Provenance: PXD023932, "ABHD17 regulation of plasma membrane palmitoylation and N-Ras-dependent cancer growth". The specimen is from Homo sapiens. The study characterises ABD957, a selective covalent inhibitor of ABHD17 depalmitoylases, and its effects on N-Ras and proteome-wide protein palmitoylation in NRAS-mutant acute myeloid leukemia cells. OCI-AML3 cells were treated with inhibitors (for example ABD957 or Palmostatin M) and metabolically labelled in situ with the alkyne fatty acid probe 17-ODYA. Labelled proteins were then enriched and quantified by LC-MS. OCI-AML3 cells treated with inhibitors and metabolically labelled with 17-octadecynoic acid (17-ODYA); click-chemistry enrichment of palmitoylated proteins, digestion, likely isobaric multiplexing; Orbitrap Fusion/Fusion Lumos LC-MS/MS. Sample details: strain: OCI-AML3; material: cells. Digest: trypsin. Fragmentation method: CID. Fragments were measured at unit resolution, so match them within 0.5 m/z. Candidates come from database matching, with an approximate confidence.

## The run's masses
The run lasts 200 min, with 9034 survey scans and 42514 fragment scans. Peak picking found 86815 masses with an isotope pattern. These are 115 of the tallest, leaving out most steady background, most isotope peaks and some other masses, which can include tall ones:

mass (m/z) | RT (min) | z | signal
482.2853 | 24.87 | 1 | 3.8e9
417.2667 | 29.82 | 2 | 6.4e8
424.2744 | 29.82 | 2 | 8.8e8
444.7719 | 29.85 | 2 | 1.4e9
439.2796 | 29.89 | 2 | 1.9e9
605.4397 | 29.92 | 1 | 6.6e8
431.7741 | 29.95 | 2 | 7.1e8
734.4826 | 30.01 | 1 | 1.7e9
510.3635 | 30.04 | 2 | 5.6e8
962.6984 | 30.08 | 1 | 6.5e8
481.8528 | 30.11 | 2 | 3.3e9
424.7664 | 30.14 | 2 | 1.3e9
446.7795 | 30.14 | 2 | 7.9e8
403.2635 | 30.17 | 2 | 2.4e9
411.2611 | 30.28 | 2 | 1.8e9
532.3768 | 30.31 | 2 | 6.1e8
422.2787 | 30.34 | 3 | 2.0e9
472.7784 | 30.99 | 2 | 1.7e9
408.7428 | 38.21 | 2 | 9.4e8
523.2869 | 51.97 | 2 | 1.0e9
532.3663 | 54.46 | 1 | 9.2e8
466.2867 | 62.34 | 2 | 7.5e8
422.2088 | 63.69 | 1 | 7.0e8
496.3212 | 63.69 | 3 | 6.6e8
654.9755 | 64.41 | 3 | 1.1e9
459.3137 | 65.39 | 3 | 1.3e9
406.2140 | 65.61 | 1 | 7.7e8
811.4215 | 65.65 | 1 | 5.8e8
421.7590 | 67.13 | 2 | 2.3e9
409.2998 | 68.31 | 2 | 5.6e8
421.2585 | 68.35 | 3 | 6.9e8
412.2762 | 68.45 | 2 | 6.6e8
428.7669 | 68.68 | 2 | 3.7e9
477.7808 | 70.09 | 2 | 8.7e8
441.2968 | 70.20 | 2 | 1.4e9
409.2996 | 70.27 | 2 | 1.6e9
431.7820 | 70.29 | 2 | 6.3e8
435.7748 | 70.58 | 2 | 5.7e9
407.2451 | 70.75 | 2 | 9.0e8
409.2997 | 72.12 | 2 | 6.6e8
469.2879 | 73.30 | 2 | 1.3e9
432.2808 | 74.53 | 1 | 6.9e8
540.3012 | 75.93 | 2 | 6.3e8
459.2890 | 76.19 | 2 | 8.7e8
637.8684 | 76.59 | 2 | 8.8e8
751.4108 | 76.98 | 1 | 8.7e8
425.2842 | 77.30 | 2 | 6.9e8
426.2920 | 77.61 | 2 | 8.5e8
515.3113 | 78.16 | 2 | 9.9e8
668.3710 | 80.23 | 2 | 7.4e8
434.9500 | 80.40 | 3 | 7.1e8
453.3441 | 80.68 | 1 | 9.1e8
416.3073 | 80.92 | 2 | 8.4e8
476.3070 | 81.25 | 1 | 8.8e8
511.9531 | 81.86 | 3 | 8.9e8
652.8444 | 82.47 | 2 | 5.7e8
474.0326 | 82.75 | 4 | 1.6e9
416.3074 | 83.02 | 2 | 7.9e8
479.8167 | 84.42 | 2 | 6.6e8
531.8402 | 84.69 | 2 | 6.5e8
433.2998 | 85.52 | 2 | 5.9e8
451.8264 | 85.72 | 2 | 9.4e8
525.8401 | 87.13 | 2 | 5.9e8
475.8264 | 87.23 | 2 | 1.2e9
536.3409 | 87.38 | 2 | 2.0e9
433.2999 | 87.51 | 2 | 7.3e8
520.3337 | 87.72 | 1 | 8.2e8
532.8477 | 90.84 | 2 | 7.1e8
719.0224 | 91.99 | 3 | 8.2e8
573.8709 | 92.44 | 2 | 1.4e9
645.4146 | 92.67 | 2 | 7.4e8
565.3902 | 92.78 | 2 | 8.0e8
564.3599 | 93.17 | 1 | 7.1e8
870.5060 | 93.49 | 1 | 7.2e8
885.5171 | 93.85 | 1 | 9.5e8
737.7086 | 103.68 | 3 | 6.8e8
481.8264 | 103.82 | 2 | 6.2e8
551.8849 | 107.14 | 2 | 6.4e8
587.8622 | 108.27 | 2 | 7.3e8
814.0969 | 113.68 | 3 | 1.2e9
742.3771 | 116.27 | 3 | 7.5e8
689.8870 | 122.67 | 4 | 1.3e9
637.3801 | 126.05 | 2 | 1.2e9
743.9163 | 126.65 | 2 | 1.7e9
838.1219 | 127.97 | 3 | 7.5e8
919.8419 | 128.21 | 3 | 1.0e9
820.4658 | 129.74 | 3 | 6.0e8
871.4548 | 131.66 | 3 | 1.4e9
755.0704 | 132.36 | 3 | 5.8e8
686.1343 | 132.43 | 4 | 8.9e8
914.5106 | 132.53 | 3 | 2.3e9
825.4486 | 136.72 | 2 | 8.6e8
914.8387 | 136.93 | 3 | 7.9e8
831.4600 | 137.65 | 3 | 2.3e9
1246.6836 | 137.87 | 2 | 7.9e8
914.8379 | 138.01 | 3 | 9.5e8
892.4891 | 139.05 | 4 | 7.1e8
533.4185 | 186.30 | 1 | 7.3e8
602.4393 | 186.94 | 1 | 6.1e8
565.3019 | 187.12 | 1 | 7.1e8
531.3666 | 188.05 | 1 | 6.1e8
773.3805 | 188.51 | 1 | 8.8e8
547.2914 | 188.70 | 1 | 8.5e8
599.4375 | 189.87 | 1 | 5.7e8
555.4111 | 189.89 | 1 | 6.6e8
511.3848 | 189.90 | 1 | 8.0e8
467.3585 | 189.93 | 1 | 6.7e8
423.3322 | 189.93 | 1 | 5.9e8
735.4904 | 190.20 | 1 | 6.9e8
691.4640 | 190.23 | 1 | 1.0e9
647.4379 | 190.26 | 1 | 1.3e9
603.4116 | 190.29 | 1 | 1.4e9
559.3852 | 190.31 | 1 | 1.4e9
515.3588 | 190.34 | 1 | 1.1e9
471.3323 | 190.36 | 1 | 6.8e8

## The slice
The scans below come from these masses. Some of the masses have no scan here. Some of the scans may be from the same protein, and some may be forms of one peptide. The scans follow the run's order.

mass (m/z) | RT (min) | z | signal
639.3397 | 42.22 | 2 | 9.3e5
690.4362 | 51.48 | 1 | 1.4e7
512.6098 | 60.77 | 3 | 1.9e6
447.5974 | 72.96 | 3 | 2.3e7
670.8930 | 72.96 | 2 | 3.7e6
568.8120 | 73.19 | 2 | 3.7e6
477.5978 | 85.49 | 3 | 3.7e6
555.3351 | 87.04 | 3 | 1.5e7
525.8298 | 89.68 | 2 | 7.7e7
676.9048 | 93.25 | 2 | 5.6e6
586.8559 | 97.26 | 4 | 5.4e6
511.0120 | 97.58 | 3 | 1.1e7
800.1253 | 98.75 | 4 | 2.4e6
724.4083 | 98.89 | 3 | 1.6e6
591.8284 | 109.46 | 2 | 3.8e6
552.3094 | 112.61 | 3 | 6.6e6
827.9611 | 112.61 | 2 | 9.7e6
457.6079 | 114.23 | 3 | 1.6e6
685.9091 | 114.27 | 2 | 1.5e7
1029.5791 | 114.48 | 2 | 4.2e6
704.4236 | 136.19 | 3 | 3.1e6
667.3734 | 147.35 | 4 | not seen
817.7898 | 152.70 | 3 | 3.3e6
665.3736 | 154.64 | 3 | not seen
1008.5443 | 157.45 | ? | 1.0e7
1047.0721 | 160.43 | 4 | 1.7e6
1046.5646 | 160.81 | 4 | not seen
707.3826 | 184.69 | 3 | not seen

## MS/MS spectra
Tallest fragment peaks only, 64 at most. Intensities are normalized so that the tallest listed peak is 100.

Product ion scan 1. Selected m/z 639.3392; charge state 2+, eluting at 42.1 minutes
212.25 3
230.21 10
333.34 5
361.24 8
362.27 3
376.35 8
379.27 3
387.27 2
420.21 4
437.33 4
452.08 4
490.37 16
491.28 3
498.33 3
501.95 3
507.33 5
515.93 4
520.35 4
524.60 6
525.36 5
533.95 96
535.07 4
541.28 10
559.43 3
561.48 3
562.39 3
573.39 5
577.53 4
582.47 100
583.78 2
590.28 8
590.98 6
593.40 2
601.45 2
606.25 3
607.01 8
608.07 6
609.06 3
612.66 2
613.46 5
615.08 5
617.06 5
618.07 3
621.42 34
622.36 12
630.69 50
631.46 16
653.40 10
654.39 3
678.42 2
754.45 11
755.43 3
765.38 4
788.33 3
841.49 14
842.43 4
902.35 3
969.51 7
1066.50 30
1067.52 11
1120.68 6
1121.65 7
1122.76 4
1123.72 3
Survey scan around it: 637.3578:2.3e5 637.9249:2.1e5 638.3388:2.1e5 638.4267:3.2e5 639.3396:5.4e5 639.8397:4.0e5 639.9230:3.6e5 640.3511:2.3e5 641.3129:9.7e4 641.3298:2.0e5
Labelled peaks:
376.35  y1 +K(tmt)
490.37  y2 +N
653.40  y3 +Y
754.45  y4 +T
841.49  y5 +S
969.51  y7 +GA
1066.50  y8 +P
533.95  y8²⁺
582.47  y9²⁺ +P
212.25  b2 +NP
437.33  b5 +PGA
788.33  b8 +STY
902.35  b9 +N
420.21  b5-NH3
507.33  b6-NH3
630.69  p-H2O²⁺
491.28  y2 iso1
654.39  y3 iso1
755.43  y4 iso1
842.43  y5 iso1
1067.52  y8 iso1
Proposed sequence: NPPGASTYNK(tmt) (confidence 99%)
Source protein: Heterogeneous nuclear ribonucleoprotein U-like protein 1 (HNRNPUL1, Q9BUJ2)

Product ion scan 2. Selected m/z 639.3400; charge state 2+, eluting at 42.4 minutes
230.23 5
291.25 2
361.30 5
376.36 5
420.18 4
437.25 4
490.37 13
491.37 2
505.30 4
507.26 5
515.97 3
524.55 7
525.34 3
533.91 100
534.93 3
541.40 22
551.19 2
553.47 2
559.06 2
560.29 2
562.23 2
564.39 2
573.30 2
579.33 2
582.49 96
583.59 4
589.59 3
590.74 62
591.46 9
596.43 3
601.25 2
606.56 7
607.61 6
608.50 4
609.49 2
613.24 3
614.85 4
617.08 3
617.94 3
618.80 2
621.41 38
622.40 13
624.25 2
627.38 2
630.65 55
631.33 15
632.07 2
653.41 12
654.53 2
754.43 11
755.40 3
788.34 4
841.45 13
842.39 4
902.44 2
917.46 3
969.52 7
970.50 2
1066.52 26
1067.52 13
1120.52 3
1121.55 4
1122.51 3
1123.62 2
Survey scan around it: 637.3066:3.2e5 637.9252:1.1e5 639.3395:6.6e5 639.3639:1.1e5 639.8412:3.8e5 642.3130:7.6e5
Same precursor as scan 1 and at about the same time. The peaks in common include scan 1's y2, y3, y4, y5, y7, y8, y8²⁺ and y9²⁺.
Labelled peaks:
376.36  y1 +K(tmt)
490.37  y2 +N
653.41  y3 +Y
754.43  y4 +T
841.45  y5 +S
969.52  y7 +GA
1066.52  y8 +P
533.91  y8²⁺
582.49  y9²⁺ +P
437.25  b5
788.34  b8 +STY
902.44  b9 +N
291.25  b3-H2O
420.18  b5-NH3
507.26  b6-NH3
630.65  p-H2O²⁺
491.37  y2 iso1
654.53  y3 iso1
755.40  y4 iso1
842.39  y5 iso1
970.50  y7 iso1
1067.52  y8 iso1
Proposed sequence: NPPGASTYNK(tmt) (confidence 99%)
Source protein: Heterogeneous nuclear ribonucleoprotein U-like protein 1 (HNRNPUL1, Q9BUJ2)

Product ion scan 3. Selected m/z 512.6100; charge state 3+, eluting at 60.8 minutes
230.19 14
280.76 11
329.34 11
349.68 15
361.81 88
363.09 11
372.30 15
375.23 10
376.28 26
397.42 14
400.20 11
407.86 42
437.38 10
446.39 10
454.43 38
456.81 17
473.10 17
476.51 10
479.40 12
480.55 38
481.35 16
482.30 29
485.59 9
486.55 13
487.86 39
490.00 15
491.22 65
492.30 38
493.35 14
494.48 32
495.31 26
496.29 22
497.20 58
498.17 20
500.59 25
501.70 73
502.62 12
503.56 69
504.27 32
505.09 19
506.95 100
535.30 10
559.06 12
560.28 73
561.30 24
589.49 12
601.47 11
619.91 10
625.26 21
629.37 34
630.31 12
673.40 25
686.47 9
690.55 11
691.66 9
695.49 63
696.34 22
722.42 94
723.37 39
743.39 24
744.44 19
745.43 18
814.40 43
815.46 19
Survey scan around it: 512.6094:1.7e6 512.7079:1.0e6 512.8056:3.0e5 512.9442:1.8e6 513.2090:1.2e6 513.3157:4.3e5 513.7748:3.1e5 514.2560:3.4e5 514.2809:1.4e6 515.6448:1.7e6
Labelled peaks:
625.26  y5
722.42  y6 +P
361.81  y6²⁺
397.42  y7²⁺ +A
454.43  y8²⁺ +N
329.34  b1 +(tmt)-V
400.20  b2 +A
629.37  b4 +ND
743.39  b5 +N
814.40  b6 +A
407.86  b6²⁺
589.49  b9²⁺ +PEH
372.30  a2 or b5²⁺
506.95  p-H2O³⁺
630.31  b4 iso1
723.37  y6 iso1
815.46  b6 iso1
Proposed sequence: (tmt)-VANDNAPEHALR (confidence 99%)
Source protein: Ragulator complex protein LAMTOR3 (LAMTOR3, Q9UHA4)

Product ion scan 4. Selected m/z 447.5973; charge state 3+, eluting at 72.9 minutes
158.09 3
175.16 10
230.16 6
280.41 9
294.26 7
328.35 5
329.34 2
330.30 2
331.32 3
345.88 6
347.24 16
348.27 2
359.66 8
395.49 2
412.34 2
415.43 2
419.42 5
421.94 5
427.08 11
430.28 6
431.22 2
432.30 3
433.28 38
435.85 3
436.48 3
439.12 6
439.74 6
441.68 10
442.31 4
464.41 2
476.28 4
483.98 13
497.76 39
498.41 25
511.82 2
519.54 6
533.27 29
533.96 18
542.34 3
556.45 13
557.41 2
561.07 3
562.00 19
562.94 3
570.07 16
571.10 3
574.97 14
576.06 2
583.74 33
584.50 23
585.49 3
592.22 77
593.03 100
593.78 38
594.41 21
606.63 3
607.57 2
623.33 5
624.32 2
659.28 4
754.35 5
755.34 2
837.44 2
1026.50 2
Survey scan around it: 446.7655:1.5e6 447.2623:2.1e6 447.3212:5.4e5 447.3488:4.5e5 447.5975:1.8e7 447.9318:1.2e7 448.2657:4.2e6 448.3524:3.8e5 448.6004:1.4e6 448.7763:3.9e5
Labelled peaks:
175.16  y1 +R
347.24  y3 +AT
476.28  y4 +E
623.33  y5 +F
754.35  y6 +M
294.26  b1²⁺ +(tmt)-K(tmt)
359.66  b2²⁺ +M
433.28  b3²⁺ +F
497.76  b4²⁺ +E
533.27  b5²⁺ +A
583.74  b6²⁺ +T
158.09  y1-NH3
574.97  b6-H2O²⁺
441.68  p-H2O³⁺
624.32  y5 iso1
755.34  y6 iso1
Proposed sequence: (tmt)-K(tmt)MFEATR (confidence 99%)
Source protein: Vesicle transport protein SFT2A (SFT2D1, Q8WV19)

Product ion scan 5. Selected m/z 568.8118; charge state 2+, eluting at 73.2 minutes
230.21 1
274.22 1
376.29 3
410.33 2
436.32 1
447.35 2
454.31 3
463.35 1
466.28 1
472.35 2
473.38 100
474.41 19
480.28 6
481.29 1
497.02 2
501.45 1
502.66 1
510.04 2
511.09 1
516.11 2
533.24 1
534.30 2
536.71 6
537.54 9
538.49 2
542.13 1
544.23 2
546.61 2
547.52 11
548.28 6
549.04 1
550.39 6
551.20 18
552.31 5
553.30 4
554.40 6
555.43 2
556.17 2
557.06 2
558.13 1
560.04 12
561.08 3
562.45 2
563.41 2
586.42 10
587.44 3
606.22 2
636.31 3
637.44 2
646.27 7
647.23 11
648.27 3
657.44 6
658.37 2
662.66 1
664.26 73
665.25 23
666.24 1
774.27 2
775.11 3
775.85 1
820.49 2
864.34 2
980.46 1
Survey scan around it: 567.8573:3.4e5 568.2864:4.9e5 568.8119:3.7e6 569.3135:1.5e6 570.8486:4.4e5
Labelled peaks:
376.29  y1 +K(tmt)
473.38  y2 +P
586.42  y3 +I
657.44  y4 +A
820.49  y5 +Y
480.28  b4
551.20  b5 +A
664.26  b6 +I
646.27  b6-H2O
647.23  b6-NH3
636.31  a6
560.04  p-H2O²⁺
474.41  y2 iso1
481.29  b4 iso1
552.31  b5 iso1
587.44  y3 iso1
648.27  b6-NH3 iso1
658.37  y4 iso1
665.25  b6 iso1
Proposed sequence: NSDYAIPK(tmt) (confidence 99%)
Source protein: Phospholipid-transporting ATPase IH (ATP11A, P98196)

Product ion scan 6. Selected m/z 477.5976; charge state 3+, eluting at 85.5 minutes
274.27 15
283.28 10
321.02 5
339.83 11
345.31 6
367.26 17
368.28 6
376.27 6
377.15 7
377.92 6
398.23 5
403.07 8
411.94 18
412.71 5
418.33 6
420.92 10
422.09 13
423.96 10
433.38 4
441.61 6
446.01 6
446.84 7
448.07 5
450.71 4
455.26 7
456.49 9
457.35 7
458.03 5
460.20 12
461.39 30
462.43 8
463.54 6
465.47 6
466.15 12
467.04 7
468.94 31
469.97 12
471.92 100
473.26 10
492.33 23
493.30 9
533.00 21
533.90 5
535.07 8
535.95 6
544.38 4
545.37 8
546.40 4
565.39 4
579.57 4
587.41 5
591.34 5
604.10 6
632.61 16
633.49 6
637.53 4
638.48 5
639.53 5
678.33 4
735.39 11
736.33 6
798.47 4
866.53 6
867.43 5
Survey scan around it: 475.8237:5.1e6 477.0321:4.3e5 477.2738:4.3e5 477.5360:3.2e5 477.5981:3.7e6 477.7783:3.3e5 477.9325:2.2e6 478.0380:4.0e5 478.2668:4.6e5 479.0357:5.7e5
Labelled peaks:
345.31  y3 +IGR
492.33  y4 +F
339.83  y6²⁺ +SV
735.39  y7 +G
866.53  y8 +M
533.00  y10²⁺ +PT
367.26  b1 +(tmt)-H
565.39  b3 +PT
283.28  b3²⁺
420.92  b6²⁺ +MGS
411.94  b6-H2O²⁺
461.39  b7-H2O²⁺
535.07  b8-H2O²⁺
471.92  p-H2O³⁺
493.30  y4 iso1
736.33  y7 iso1
Proposed sequence: (tmt)-HPTMGSVFIGR (confidence 99%)
Source protein: Caspase-1 (CASP1, P29466)

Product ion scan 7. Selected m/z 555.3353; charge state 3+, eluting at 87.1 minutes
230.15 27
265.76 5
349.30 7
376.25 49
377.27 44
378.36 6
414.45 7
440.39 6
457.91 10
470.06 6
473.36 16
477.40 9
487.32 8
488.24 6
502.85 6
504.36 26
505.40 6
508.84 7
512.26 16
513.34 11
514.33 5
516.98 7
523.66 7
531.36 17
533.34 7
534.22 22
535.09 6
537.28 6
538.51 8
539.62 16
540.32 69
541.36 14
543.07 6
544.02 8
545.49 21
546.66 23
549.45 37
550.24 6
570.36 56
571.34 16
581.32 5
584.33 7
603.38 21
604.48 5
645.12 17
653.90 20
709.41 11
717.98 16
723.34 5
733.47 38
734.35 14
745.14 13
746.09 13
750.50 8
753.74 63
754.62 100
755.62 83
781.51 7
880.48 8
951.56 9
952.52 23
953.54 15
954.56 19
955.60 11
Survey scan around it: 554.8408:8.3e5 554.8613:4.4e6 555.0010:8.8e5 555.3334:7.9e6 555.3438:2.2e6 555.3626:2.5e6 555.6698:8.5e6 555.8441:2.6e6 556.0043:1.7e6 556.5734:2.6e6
Labelled peaks:
376.25  y1 +K(tmt)
504.36  y2 +Q
603.38  y3 +V
750.50  y4 +F
265.76  b3²⁺ +(tmt)-GSR
414.45  b6²⁺ +PLS
457.91  b7²⁺ +S
531.36  b8²⁺ +F
645.12  b10²⁺ +VQ
487.32  y2-NH3
733.47  y4-NH3
512.26  b3-H2O
549.45  p-H2O³⁺
505.40  y2 iso1
604.48  y3 iso1
734.35  y4-NH3 iso1
Proposed sequence: (tmt)-GSRPLSSFVQK(tmt) (confidence 99%)
Source protein: Nuclear envelope pore membrane protein POM 121C (POM121C, A8CG34)

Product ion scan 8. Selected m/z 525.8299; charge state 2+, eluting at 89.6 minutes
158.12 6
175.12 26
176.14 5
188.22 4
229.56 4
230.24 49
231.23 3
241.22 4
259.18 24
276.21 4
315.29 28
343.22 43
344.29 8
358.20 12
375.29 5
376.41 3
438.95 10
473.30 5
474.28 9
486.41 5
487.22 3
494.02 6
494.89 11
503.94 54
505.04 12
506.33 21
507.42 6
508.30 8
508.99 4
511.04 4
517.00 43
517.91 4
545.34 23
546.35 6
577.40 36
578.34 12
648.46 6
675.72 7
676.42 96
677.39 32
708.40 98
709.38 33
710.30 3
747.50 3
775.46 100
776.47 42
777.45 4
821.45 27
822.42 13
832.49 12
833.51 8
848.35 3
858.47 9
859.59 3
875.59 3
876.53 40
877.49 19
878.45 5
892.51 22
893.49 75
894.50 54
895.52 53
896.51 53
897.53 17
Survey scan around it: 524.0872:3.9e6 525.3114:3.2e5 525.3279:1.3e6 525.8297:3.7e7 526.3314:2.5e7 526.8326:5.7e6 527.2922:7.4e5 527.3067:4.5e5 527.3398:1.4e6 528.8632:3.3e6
Labelled peaks:
175.12  y1 +R
276.21  y2 +T
375.29  y3 +V
474.28  y4 +V
545.34  y5 +A
708.40  y6 +Y
343.22  b1 +(tmt)-L
506.33  b2 +Y
577.40  b3 +A
676.42  b4 +V
775.46  b5 +V
876.53  b6 +T
158.12  y1-NH3
259.18  y2-NH3
358.20  y3-NH3
858.47  b6-H2O
315.29  a1
648.46  a4
747.50  a5
517.00  p-H2O²⁺
507.42  b2 iso1
546.35  y5 iso1
578.34  b3 iso1
677.39  b4 iso1
709.38  y6 iso1
776.47  b5 iso1
859.59  b6-H2O iso1
877.49  b6 iso1
Proposed sequence: (tmt)-LYAVVTR (confidence 99%)
Source protein: Tyrosine-protein kinase Lyn (LYN, P07948)

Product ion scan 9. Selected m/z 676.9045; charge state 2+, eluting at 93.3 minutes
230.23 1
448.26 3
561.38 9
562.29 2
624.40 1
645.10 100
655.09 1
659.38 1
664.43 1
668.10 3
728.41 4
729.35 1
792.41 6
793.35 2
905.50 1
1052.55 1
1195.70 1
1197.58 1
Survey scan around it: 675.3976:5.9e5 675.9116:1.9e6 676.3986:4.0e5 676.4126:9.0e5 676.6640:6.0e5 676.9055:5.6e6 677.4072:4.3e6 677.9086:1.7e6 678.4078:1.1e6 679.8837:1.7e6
Labelled peaks:
624.40  y3 +M(ox)TK(tmt)
792.41  y5 +PA
448.26  b2 +(tmt)-AF
561.38  b3 +L
668.10  p-H2O²⁺
562.29  b3 iso1
793.35  y5 iso1
Proposed sequence: (tmt)-AFLPAM(ox)TK(tmt) (confidence 90%)
Source protein: Estradiol 17-beta-dehydrogenase 11 (HSD17B11, Q8NBQ5)

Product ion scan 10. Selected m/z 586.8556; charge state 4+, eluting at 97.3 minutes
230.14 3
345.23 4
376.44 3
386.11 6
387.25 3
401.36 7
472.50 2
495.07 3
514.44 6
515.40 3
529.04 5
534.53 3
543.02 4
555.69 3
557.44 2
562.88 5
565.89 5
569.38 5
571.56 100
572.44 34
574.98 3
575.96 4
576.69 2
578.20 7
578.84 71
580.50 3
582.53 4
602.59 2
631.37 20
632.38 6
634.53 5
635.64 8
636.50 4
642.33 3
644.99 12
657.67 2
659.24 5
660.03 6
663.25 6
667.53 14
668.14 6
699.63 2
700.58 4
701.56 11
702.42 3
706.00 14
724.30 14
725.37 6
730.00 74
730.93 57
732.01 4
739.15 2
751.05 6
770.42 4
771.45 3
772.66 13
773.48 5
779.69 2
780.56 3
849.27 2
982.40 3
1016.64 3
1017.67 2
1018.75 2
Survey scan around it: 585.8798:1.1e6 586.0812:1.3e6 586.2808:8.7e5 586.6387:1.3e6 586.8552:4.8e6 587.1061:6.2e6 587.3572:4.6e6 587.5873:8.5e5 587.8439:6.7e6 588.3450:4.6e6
Labelled peaks:
631.37  y4
472.50  y7²⁺ +VGR
529.04  y8²⁺ +L
602.59  y9²⁺ +F
724.30  y11²⁺ +EN
772.66  y12²⁺ +P
667.53  y14³⁺ +VK(tmt)
345.23  b1 +(tmt)-D
571.56  b6²⁺
644.99  b7²⁺ +F
701.56  b8²⁺ +L
751.05  b9²⁺ +V
632.38  y4 iso1
Proposed sequence: (tmt)-DVK(tmt)PENFLVGRPGTK(tmt) (confidence 99%)
Source protein: Casein kinase I isoform gamma-2 (CSNK1G2, P78368)

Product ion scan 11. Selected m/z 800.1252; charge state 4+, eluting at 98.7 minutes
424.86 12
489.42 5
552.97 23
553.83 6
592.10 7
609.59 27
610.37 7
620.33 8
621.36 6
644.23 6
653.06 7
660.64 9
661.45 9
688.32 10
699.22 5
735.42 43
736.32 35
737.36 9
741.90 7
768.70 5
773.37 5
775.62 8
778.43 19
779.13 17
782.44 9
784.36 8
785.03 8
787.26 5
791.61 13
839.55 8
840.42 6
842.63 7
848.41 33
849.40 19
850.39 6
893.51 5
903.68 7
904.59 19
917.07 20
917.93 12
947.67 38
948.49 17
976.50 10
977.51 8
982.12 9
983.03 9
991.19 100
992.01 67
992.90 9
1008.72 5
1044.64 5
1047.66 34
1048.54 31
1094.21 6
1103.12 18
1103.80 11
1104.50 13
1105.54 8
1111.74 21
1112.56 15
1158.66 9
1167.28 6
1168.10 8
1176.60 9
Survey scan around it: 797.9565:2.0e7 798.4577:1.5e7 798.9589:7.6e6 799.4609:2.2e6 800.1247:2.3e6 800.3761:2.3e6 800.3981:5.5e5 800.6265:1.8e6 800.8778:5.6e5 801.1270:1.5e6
Labelled peaks:
839.55  y15²⁺
947.67  y17²⁺ +SE
991.19  y18²⁺ +S
1047.66  y19²⁺ +L
1111.74  y20²⁺ +Q
620.33  b3 +(tmt)-DFQ
735.42  b4 +D
848.41  b5 +I
976.50  b6 +Q
1104.50  b7 +Q
849.40  b5 iso1
1105.54  b7 iso1
Proposed sequence: (tmt)-DFQDIQQLSSEENDHPFHQGEGPGTR (confidence 98%)
Source protein: Asialoglycoprotein receptor 2 (ASGR2, P07307)

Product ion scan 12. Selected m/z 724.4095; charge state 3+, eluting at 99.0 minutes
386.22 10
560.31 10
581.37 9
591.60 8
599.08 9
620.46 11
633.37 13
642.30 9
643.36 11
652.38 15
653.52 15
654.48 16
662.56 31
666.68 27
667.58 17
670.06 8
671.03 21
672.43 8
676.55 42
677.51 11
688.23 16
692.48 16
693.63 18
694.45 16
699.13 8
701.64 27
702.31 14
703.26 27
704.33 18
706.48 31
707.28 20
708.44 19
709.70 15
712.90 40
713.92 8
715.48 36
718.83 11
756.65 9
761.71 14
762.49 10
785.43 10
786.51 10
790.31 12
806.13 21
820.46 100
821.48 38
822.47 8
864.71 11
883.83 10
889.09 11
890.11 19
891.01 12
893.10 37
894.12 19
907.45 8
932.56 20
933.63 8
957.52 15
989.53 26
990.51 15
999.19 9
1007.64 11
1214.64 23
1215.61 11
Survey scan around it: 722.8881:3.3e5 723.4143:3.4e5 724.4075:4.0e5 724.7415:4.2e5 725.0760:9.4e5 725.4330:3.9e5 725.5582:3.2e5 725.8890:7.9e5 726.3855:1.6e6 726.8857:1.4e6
Labelled peaks:
581.37  y5
652.38  y6 +A
820.46  y8 +PA
957.52  y9 +H
591.60  y11²⁺ +PQ
620.46  y12²⁺ +G
785.43  b5
932.56  b6 +F
989.53  b7 +G
1214.64  b9 +PQ
676.55  b10²⁺ +H
864.71  b14²⁺
893.10  b15²⁺ +G
999.19  b17²⁺ +VL
643.36  a4
821.48  y8 iso1
933.63  b6 iso1
990.51  b7 iso1
1215.61  b9 iso1
Proposed sequence: (tmt)-NITLNFGPQHPAAHGVLR (confidence 99%)
Source protein: NADH dehydrogenase [ubiquinone] iron-sulfur protein 2, mitochondrial (NDUFS2, O75306)

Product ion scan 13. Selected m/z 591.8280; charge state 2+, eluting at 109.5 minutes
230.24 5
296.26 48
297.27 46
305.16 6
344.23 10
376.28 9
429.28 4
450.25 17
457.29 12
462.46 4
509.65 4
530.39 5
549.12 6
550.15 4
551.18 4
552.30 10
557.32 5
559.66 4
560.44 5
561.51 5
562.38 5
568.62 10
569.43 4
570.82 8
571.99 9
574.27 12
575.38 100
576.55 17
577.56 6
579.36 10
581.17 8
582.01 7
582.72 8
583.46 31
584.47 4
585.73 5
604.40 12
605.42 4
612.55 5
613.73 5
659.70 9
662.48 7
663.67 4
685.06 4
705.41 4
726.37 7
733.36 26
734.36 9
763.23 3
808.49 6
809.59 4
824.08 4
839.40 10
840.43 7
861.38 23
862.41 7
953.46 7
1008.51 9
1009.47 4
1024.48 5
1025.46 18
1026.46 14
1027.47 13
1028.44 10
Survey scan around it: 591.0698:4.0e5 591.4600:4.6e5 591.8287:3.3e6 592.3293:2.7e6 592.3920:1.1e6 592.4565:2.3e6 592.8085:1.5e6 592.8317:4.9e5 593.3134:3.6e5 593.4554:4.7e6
Labelled peaks:
450.25  y3 +QFR
579.36  y4 +E
726.37  y5 +F
839.40  y6 +L
344.23  b1 +(tmt)-N
457.29  b2 +L
604.40  b3 +F
733.36  b4 +E
861.38  b5 +Q
1008.51  b6 +F
305.16  y2-NH3
429.28  a2
705.41  a4
582.72  p-H2O²⁺
605.42  b3 iso1
734.36  b4 iso1
862.41  b5 iso1
1009.47  b6 iso1
Proposed sequence: (tmt)-NLFEQFR (confidence 99%)
Source protein: Phospholipid-transporting ATPase IH (ATP11A, P98196) (or a close relative)

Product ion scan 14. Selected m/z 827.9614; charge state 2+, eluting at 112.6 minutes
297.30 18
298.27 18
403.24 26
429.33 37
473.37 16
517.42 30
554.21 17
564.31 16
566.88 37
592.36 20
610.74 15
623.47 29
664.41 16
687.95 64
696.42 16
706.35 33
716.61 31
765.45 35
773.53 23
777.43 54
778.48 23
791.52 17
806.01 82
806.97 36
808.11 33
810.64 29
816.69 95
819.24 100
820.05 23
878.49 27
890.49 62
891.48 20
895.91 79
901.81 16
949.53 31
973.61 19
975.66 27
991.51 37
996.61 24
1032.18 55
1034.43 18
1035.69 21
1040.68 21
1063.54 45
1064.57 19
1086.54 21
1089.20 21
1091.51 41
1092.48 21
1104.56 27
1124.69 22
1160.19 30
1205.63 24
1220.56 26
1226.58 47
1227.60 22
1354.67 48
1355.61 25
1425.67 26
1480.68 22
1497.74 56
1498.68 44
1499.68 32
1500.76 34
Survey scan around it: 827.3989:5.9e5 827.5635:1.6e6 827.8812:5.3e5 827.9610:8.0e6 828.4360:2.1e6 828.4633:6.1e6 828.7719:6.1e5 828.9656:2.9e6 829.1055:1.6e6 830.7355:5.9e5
Labelled peaks:
664.41  y5
765.45  y6 +T
878.49  y7 +L
949.53  y8 +A
1063.54  y9 +N
1226.58  y10 +Y
1354.67  y11 +Q
429.33  b2 +(tmt)-AQ
592.36  b3 +Y
706.35  b4 +N
777.43  b5 +A
890.49  b6 +L
991.51  b7 +T
1104.56  b8 +L
1205.63  b9 +T
1480.68  b11 +FQ
973.61  b7-H2O
1086.54  b8-H2O
564.31  a3
819.24  p-H2O²⁺
778.48  b5 iso1
891.48  b6 iso1
1064.57  y9 iso1
1227.60  y10 iso1
1355.61  y11 iso1
Proposed sequence: (tmt)-AQYNALTLTFQR (confidence 99%)
Source protein: Syntaxin-11 (STX11, O75558)

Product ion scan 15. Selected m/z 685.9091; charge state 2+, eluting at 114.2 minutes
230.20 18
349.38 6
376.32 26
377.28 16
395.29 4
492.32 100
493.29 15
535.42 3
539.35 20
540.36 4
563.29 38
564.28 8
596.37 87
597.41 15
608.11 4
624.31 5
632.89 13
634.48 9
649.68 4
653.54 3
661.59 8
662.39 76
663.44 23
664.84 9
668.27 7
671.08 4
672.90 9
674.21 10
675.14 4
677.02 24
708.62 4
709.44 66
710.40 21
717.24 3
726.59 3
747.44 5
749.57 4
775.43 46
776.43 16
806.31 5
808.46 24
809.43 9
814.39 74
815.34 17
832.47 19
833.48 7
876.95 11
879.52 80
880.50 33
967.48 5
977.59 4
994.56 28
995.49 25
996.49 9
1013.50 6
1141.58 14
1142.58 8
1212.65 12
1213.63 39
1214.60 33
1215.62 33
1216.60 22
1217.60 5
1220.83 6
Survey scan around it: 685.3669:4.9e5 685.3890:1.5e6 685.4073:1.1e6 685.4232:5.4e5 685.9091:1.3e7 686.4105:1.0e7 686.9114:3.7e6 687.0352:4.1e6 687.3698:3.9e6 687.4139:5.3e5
Labelled peaks:
376.32  y1 +K(tmt)
539.35  y2 +Y
596.37  y3 +G
709.44  y4 +I
808.46  y5 +V
879.52  y6 +A
994.56  y7 +D
377.28  b1 +(tmt)-F
492.32  b2 +D
563.29  b3 +A
662.39  b4 +V
775.43  b5 +I
832.47  b6 +G
814.39  b6-H2O
349.38  a1
535.42  a3
747.44  a5
967.48  a7
677.02  p-H2O²⁺
493.29  b2 iso1
540.36  y2 iso1
564.28  b3 iso1
597.41  y3 iso1
663.44  b4 iso1
710.40  y4 iso1
776.43  b5 iso1
809.43  y5 iso1
815.34  b6-H2O iso1
833.48  b6 iso1
880.50  y6 iso1
Proposed sequence: (tmt)-FDAVIGYK(tmt) (confidence 99%)
Source protein: Estradiol 17-beta-dehydrogenase 11 (HSD17B11, Q8NBQ5)

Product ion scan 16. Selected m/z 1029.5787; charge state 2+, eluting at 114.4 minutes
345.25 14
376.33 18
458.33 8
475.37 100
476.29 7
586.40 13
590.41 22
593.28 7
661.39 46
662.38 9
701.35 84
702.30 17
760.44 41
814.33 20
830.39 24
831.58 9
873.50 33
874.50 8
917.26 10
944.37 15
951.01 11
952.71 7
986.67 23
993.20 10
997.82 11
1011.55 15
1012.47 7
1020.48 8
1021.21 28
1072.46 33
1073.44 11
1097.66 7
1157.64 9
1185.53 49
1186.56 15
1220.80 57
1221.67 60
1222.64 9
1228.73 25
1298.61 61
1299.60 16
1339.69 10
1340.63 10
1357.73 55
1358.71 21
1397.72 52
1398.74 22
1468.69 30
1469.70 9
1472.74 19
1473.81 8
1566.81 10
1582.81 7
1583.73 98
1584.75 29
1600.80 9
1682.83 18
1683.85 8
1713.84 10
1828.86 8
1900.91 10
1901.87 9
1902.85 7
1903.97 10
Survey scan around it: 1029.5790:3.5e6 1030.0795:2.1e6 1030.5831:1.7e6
Labelled peaks:
376.33  y1 +K(tmt)
475.37  y2 +V
590.41  y3 +D
661.39  y4 +A
760.44  y5 +V
873.50  y6 +L
986.67  y7 +L
1228.73  y9 +NQ
1357.73  y10 +E
1472.74  y11 +D
1600.80  y12 +Q
1713.84  y13 +I
345.25  b1 +(tmt)-D
586.40  b3 +IQ
701.35  b4 +D
830.39  b5 +E
944.37  b6 +N
1072.46  b7 +Q
1185.53  b8 +L
1298.61  b9 +L
1397.72  b10 +V
1468.69  b11 +A
1583.73  b12 +D
1682.83  b13 +V
1097.66  y8-NH3
1339.69  y10-H2O
1582.81  y12-H2O
1566.81  b12-NH3
458.33  b2 or y2-NH3
1020.48  p-H2O²⁺
476.29  y2 iso1
662.38  y4 iso1
702.30  b4 iso1
831.58  b5 iso1
874.50  y6 iso1
1073.44  b7 iso1
1186.56  b8 iso1
1299.60  b9 iso1
1340.63  y10-H2O iso1
1358.71  y10 iso1
1398.74  b10 iso1
1469.70  b11 iso1
1473.81  y11 iso1
1584.75  b12 iso1
1683.85  b13 iso1
Proposed sequence: (tmt)-DIQDENQLLVADVK(tmt) (confidence 99%)
Source protein: Syntaxin-11 (STX11, O75558)

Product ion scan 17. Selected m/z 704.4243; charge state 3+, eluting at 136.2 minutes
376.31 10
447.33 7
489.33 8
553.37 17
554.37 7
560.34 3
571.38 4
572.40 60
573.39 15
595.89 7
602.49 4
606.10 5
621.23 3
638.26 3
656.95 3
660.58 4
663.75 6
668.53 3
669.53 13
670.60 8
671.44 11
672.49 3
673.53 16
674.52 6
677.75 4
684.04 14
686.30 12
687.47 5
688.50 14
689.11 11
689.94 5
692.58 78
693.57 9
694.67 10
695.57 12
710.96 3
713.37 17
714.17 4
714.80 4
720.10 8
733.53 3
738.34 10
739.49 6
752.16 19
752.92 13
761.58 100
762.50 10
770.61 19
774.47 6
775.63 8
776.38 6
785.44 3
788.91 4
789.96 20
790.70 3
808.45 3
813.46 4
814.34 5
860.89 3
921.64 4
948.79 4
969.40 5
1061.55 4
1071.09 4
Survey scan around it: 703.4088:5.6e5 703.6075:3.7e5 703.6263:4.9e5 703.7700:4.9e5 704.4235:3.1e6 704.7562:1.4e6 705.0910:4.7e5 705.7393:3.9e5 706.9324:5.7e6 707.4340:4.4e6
Labelled peaks:
376.31  y1 +K(tmt)
572.40  y3 +PV
673.53  y4 +T
774.47  y5 +T
921.64  y6 +F
553.37  b3 +(tmt)-LPL
808.45  b6 +PGT
1061.55  b9 +GPV
669.53  b11²⁺ +EF
770.61  b13²⁺ +TT
761.58  b13-H2O²⁺
573.39  y3 iso1
674.52  y4 iso1
Proposed sequence: (tmt)-LPLPGTGPVEFTTPVK(tmt) (confidence 99%)
Source protein: Sterol regulatory element-binding protein cleavage-activating protein (SCAP, Q12770)

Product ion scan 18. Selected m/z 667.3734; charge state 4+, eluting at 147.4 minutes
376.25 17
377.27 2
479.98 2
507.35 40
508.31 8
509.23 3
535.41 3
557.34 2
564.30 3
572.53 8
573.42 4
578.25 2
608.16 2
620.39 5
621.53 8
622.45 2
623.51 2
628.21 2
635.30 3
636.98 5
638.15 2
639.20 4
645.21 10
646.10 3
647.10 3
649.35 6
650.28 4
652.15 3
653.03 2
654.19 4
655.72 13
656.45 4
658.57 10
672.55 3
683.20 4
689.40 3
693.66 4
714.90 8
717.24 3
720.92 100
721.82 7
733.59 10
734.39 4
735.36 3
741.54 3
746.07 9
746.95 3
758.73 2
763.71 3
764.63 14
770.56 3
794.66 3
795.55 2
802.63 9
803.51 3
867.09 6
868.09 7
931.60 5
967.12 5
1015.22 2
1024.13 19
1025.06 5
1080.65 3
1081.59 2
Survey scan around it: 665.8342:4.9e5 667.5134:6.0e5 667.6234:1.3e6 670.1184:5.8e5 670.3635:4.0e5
Labelled peaks:
376.25  y1 +K(tmt)
507.35  y2 +M
620.39  y3 +L
572.53  b3 +TLK(tmt)
746.07  b12²⁺
1024.13  b17²⁺
802.63  b13²⁺ or y12-H2O²⁺
377.27  y1 iso1
508.31  y2 iso1
573.42  b3 iso1
Proposed sequence: TLK(tmt)PGTMSVQAFLEEANLMK(tmt) (confidence 99%)
Source protein: Tyrosine-protein kinase Lyn (LYN, P07948)

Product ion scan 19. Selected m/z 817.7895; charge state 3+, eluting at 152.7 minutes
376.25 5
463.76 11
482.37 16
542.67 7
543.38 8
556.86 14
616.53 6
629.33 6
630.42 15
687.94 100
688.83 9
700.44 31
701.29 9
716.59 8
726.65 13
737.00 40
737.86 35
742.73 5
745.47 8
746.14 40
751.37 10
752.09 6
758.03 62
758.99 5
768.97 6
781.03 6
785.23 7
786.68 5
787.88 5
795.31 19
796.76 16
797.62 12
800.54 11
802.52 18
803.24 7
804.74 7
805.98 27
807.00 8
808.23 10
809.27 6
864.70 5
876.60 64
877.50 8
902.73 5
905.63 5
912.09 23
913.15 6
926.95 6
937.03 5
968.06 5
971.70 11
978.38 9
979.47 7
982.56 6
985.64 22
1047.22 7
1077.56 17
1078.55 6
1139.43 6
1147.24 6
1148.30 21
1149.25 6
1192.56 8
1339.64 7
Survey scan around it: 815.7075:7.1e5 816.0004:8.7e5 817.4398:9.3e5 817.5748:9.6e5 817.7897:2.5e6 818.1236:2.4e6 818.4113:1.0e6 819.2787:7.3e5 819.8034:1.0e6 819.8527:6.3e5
Labelled peaks:
482.37  y4
629.33  y5 +F
700.44  y6 +A
978.38  y8 +YD
1077.56  y9 +V
1192.56  y10 +D
1339.64  y11 +F
1047.22  y15²⁺
716.59  b2 +(tmt)-EK(tmt)
463.76  b4²⁺ +PL
556.86  b5²⁺ +W
630.42  b6²⁺ +F
687.94  b7²⁺ +D
876.60  b10²⁺ +VYD
912.09  b11²⁺ +A
985.64  b12²⁺ +F
1139.43  b15²⁺ +PPL
701.29  y6 iso1
979.47  y8 iso1
1078.55  y9 iso1
Proposed sequence: (tmt)-EK(tmt)PLWFDVYDAFPPLR (confidence 99%)
Source protein: Small ribosomal subunit protein mS23 (MRPS23, Q9Y3D9)

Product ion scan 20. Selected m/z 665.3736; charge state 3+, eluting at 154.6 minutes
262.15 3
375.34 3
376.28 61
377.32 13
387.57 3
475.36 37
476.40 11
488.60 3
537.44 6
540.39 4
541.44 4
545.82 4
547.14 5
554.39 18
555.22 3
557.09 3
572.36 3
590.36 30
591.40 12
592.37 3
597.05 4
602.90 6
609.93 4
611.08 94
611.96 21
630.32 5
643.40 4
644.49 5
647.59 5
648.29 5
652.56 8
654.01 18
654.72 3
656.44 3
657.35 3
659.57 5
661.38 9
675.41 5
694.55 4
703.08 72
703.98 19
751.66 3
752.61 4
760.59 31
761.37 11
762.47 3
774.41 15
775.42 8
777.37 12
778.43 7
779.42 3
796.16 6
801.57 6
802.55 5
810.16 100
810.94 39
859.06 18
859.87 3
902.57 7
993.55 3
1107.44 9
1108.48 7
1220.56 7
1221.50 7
Labelled peaks:
376.28  y1 +K(tmt)
475.36  y2 +V
590.36  y3 +D
661.38  y4 +A
774.41  y5 +L
630.32  b3 +(tmt)-WDV
777.37  b4 +F
993.55  b6 +SE
1107.44  b7 +N
554.39  b7²⁺
1220.56  b8 +L
611.08  b8²⁺
703.08  b10²⁺ +LA
760.59  b11²⁺ +D
810.16  b12²⁺ +V
572.36  y3-H2O
643.40  y4-H2O
377.32  y1 iso1
476.40  y2 iso1
591.40  y3 iso1
775.42  y5 iso1
778.43  b4 iso1
1108.48  b7 iso1
Proposed sequence: (tmt)-WDVFSENLLADVK(tmt) (confidence 99%)
Source protein: Syntaxin-11 (STX11, O75558)

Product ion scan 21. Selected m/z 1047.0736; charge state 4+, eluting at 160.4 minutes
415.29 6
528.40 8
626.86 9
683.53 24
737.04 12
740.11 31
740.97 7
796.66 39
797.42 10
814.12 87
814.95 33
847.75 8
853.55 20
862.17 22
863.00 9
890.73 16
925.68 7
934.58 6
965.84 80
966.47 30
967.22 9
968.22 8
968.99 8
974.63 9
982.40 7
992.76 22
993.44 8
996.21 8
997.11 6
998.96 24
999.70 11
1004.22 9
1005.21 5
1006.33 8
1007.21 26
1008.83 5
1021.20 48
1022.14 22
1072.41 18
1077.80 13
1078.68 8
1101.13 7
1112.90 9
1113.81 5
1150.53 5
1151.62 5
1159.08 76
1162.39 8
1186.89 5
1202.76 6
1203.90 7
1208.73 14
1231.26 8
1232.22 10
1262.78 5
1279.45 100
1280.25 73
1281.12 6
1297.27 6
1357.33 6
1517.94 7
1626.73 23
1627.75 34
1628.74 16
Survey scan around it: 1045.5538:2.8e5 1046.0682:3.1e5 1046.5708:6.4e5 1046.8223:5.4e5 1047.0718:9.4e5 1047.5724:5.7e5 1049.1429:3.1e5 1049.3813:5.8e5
Labelled peaks:
982.40  y9
1150.53  y11 +PA
737.04  y14²⁺ +PPQ
1626.73  y16 +PG
992.76  y17²⁺ +K(tmt)
1077.80  y19²⁺ +LG
1159.08  y20²⁺ +Y
1202.76  y21²⁺ +S
1231.26  y22²⁺ +G
626.86  b10²⁺
683.53  b11²⁺ +L
740.11  b12²⁺ +L
862.17  b14²⁺ +LM
890.73  b15²⁺ +G
1072.41  b18²⁺ +SYL
1279.45  b20²⁺ +GK(tmt)
814.12  y16²⁺ or y7
1021.20  y18²⁺ or y27³⁺
1151.62  y11 iso1
Proposed sequence: (tmt)-TLLEGPDPAELLLMGSYLGK(tmt)PGPPQPAPAPEGQDLR with an M+2 precursor (confidence 90%)
Source protein: Nuclear envelope pore membrane protein POM 121C (POM121C, A8CG34)

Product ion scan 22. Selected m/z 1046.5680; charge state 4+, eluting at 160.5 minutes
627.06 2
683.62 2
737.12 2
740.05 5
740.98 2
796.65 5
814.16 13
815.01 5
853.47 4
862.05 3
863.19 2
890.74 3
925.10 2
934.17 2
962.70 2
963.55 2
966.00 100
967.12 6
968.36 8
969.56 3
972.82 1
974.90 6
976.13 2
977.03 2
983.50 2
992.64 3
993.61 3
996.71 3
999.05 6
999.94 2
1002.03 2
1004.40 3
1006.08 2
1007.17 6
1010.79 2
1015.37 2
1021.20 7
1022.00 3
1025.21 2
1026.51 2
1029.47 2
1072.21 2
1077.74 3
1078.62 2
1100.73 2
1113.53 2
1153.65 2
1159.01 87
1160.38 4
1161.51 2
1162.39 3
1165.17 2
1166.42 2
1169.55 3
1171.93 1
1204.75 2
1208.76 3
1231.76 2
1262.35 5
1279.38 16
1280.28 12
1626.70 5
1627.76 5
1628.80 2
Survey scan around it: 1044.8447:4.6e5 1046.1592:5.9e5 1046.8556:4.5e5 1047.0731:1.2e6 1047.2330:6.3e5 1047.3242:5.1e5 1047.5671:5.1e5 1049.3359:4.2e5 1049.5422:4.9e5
Labelled peaks:
1626.70  y16
992.64  y17²⁺ +K(tmt)
1077.74  y19²⁺ +LG
1159.01  y20²⁺ +Y
1072.21  b18²⁺
1279.38  b20²⁺ +GK(tmt)
814.16  y16²⁺ or y7
1627.76  y16 iso1
Proposed sequence: (tmt)-TLLEGPDPAELLLMGSYLGK(tmt)PGPPQPAPAPEGQDLR (confidence 60%)
Source protein: Nuclear envelope pore membrane protein POM 121C (POM121C, A8CG34), if the peptide is right

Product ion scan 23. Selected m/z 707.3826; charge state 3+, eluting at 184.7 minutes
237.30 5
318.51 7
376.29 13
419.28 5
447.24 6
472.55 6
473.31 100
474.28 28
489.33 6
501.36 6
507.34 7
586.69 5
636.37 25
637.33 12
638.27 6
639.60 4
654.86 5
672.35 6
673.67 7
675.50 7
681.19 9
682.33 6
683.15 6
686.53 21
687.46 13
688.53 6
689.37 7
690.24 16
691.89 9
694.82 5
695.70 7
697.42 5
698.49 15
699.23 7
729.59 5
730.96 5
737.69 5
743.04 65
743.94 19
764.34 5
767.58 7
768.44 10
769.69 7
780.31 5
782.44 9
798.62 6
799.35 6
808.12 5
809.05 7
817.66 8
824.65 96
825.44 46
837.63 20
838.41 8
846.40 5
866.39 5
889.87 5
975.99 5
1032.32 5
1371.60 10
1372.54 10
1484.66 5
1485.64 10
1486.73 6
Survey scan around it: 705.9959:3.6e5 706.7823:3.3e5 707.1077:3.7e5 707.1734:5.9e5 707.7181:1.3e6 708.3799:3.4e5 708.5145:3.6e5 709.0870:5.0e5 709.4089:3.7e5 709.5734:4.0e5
Labelled peaks:
376.29  y1 +K(tmt)
473.31  y2 +P
237.30  y2²⁺
636.37  y3 +Y
837.63  y11²⁺
447.24  b4
1371.60  b11
686.53  b11²⁺
1484.66  b12 +L
743.04  b12²⁺
824.65  b13²⁺ +Y
419.28  a4
474.28  y2 iso1
637.33  y3 iso1
1372.54  b11 iso1
Proposed sequence: YGLIPEEFFQFLYPK(tmt) (confidence 99%)
Source protein: ATP synthase peripheral stalk subunit b, mitochondrial (ATP5PB, P24539)

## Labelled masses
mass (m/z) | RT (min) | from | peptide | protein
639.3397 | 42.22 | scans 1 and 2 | NPPGASTYNK(tmt) | HNRNPUL1
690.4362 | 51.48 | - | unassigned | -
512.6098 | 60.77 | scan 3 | (tmt)-VANDNAPEHALR | LAMTOR3
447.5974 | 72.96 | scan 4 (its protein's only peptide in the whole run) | (tmt)-K(tmt)MFEATR | SFT2D1 (rests on one peptide)
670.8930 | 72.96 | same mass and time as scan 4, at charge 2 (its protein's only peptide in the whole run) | (tmt)-K(tmt)MFEATR | SFT2D1 (rests on one peptide)
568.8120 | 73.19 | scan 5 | NSDYAIPK(tmt) | ATP11A
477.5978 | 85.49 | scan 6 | (tmt)-HPTMGSVFIGR | CASP1
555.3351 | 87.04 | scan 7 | (tmt)-GSRPLSSFVQK(tmt) | POM121C
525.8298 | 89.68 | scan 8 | (tmt)-LYAVVTR | LYN
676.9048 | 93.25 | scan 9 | (tmt)-AFLPAM(ox)TK(tmt) | HSD17B11
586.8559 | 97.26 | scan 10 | (tmt)-DVK(tmt)PENFLVGRPGTK(tmt) | CSNK1G2
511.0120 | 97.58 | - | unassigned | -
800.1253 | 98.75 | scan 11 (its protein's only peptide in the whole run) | (tmt)-DFQDIQQLSSEENDHPFHQGEGPGTR | ASGR2 (rests on one peptide)
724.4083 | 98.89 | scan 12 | (tmt)-NITLNFGPQHPAAHGVLR | NDUFS2
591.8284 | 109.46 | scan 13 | (tmt)-NLFEQFR | ATP11A (or a close relative)
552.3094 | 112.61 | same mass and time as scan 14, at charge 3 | (tmt)-AQYNALTLTFQR | STX11
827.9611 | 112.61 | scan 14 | (tmt)-AQYNALTLTFQR | STX11
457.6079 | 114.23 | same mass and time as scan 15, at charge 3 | (tmt)-FDAVIGYK(tmt) | HSD17B11
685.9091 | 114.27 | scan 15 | (tmt)-FDAVIGYK(tmt) | HSD17B11
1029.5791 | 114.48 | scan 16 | (tmt)-DIQDENQLLVADVK(tmt) | STX11
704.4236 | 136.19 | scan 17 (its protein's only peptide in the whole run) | (tmt)-LPLPGTGPVEFTTPVK(tmt) | SCAP (rests on one peptide)
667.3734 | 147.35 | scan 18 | TLK(tmt)PGTMSVQAFLEEANLMK(tmt) | LYN
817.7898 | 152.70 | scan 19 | (tmt)-EK(tmt)PLWFDVYDAFPPLR | MRPS23
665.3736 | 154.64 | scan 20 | (tmt)-WDVFSENLLADVK(tmt) | STX11
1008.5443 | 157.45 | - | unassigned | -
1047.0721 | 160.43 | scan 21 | (tmt)-TLLEGPDPAELLLMGSYLGK(tmt)PGPPQPAPAPEGQDLR with an M+2 precursor | POM121C
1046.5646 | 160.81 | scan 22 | (tmt)-TLLEGPDPAELLLMGSYLGK(tmt)PGPPQPAPAPEGQDLR (uncertain) | POM121C, if the peptide is right
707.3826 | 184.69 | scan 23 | YGLIPEEFFQFLYPK(tmt) | ATP5PB

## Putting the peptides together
- Scans 5 and 13: 2 peptides of Phospholipid-transporting ATPase IH (ATP11A, P98196). These scans cover residues 64-70 and 853-860 of its 1134 residues. 1 of the peptides could also come from a close relative.
- Scans 7 and 21: 2 peptides of Nuclear envelope pore membrane protein POM 121C (POM121C, A8CG34). These scans cover residues 75-85 and 111-146 of its 1229 residues. Scan 22 may belong here too.
- Scans 8 and 18: 2 peptides of Tyrosine-protein kinase Lyn (LYN, P07948). These scans cover residues 276-295 and 305-311 of its 512 residues.
- Scans 9 and 15: 2 peptides of Estradiol 17-beta-dehydrogenase 11 (HSD17B11, Q8NBQ5). These scans cover residues 154-161 and 289-296 of its 300 residues.
- Scans 14, 16 and 20: 3 peptides of Syntaxin-11 (STX11, O75558). These scans cover residues 50-63, 130-141 and 186-198 of its 287 residues.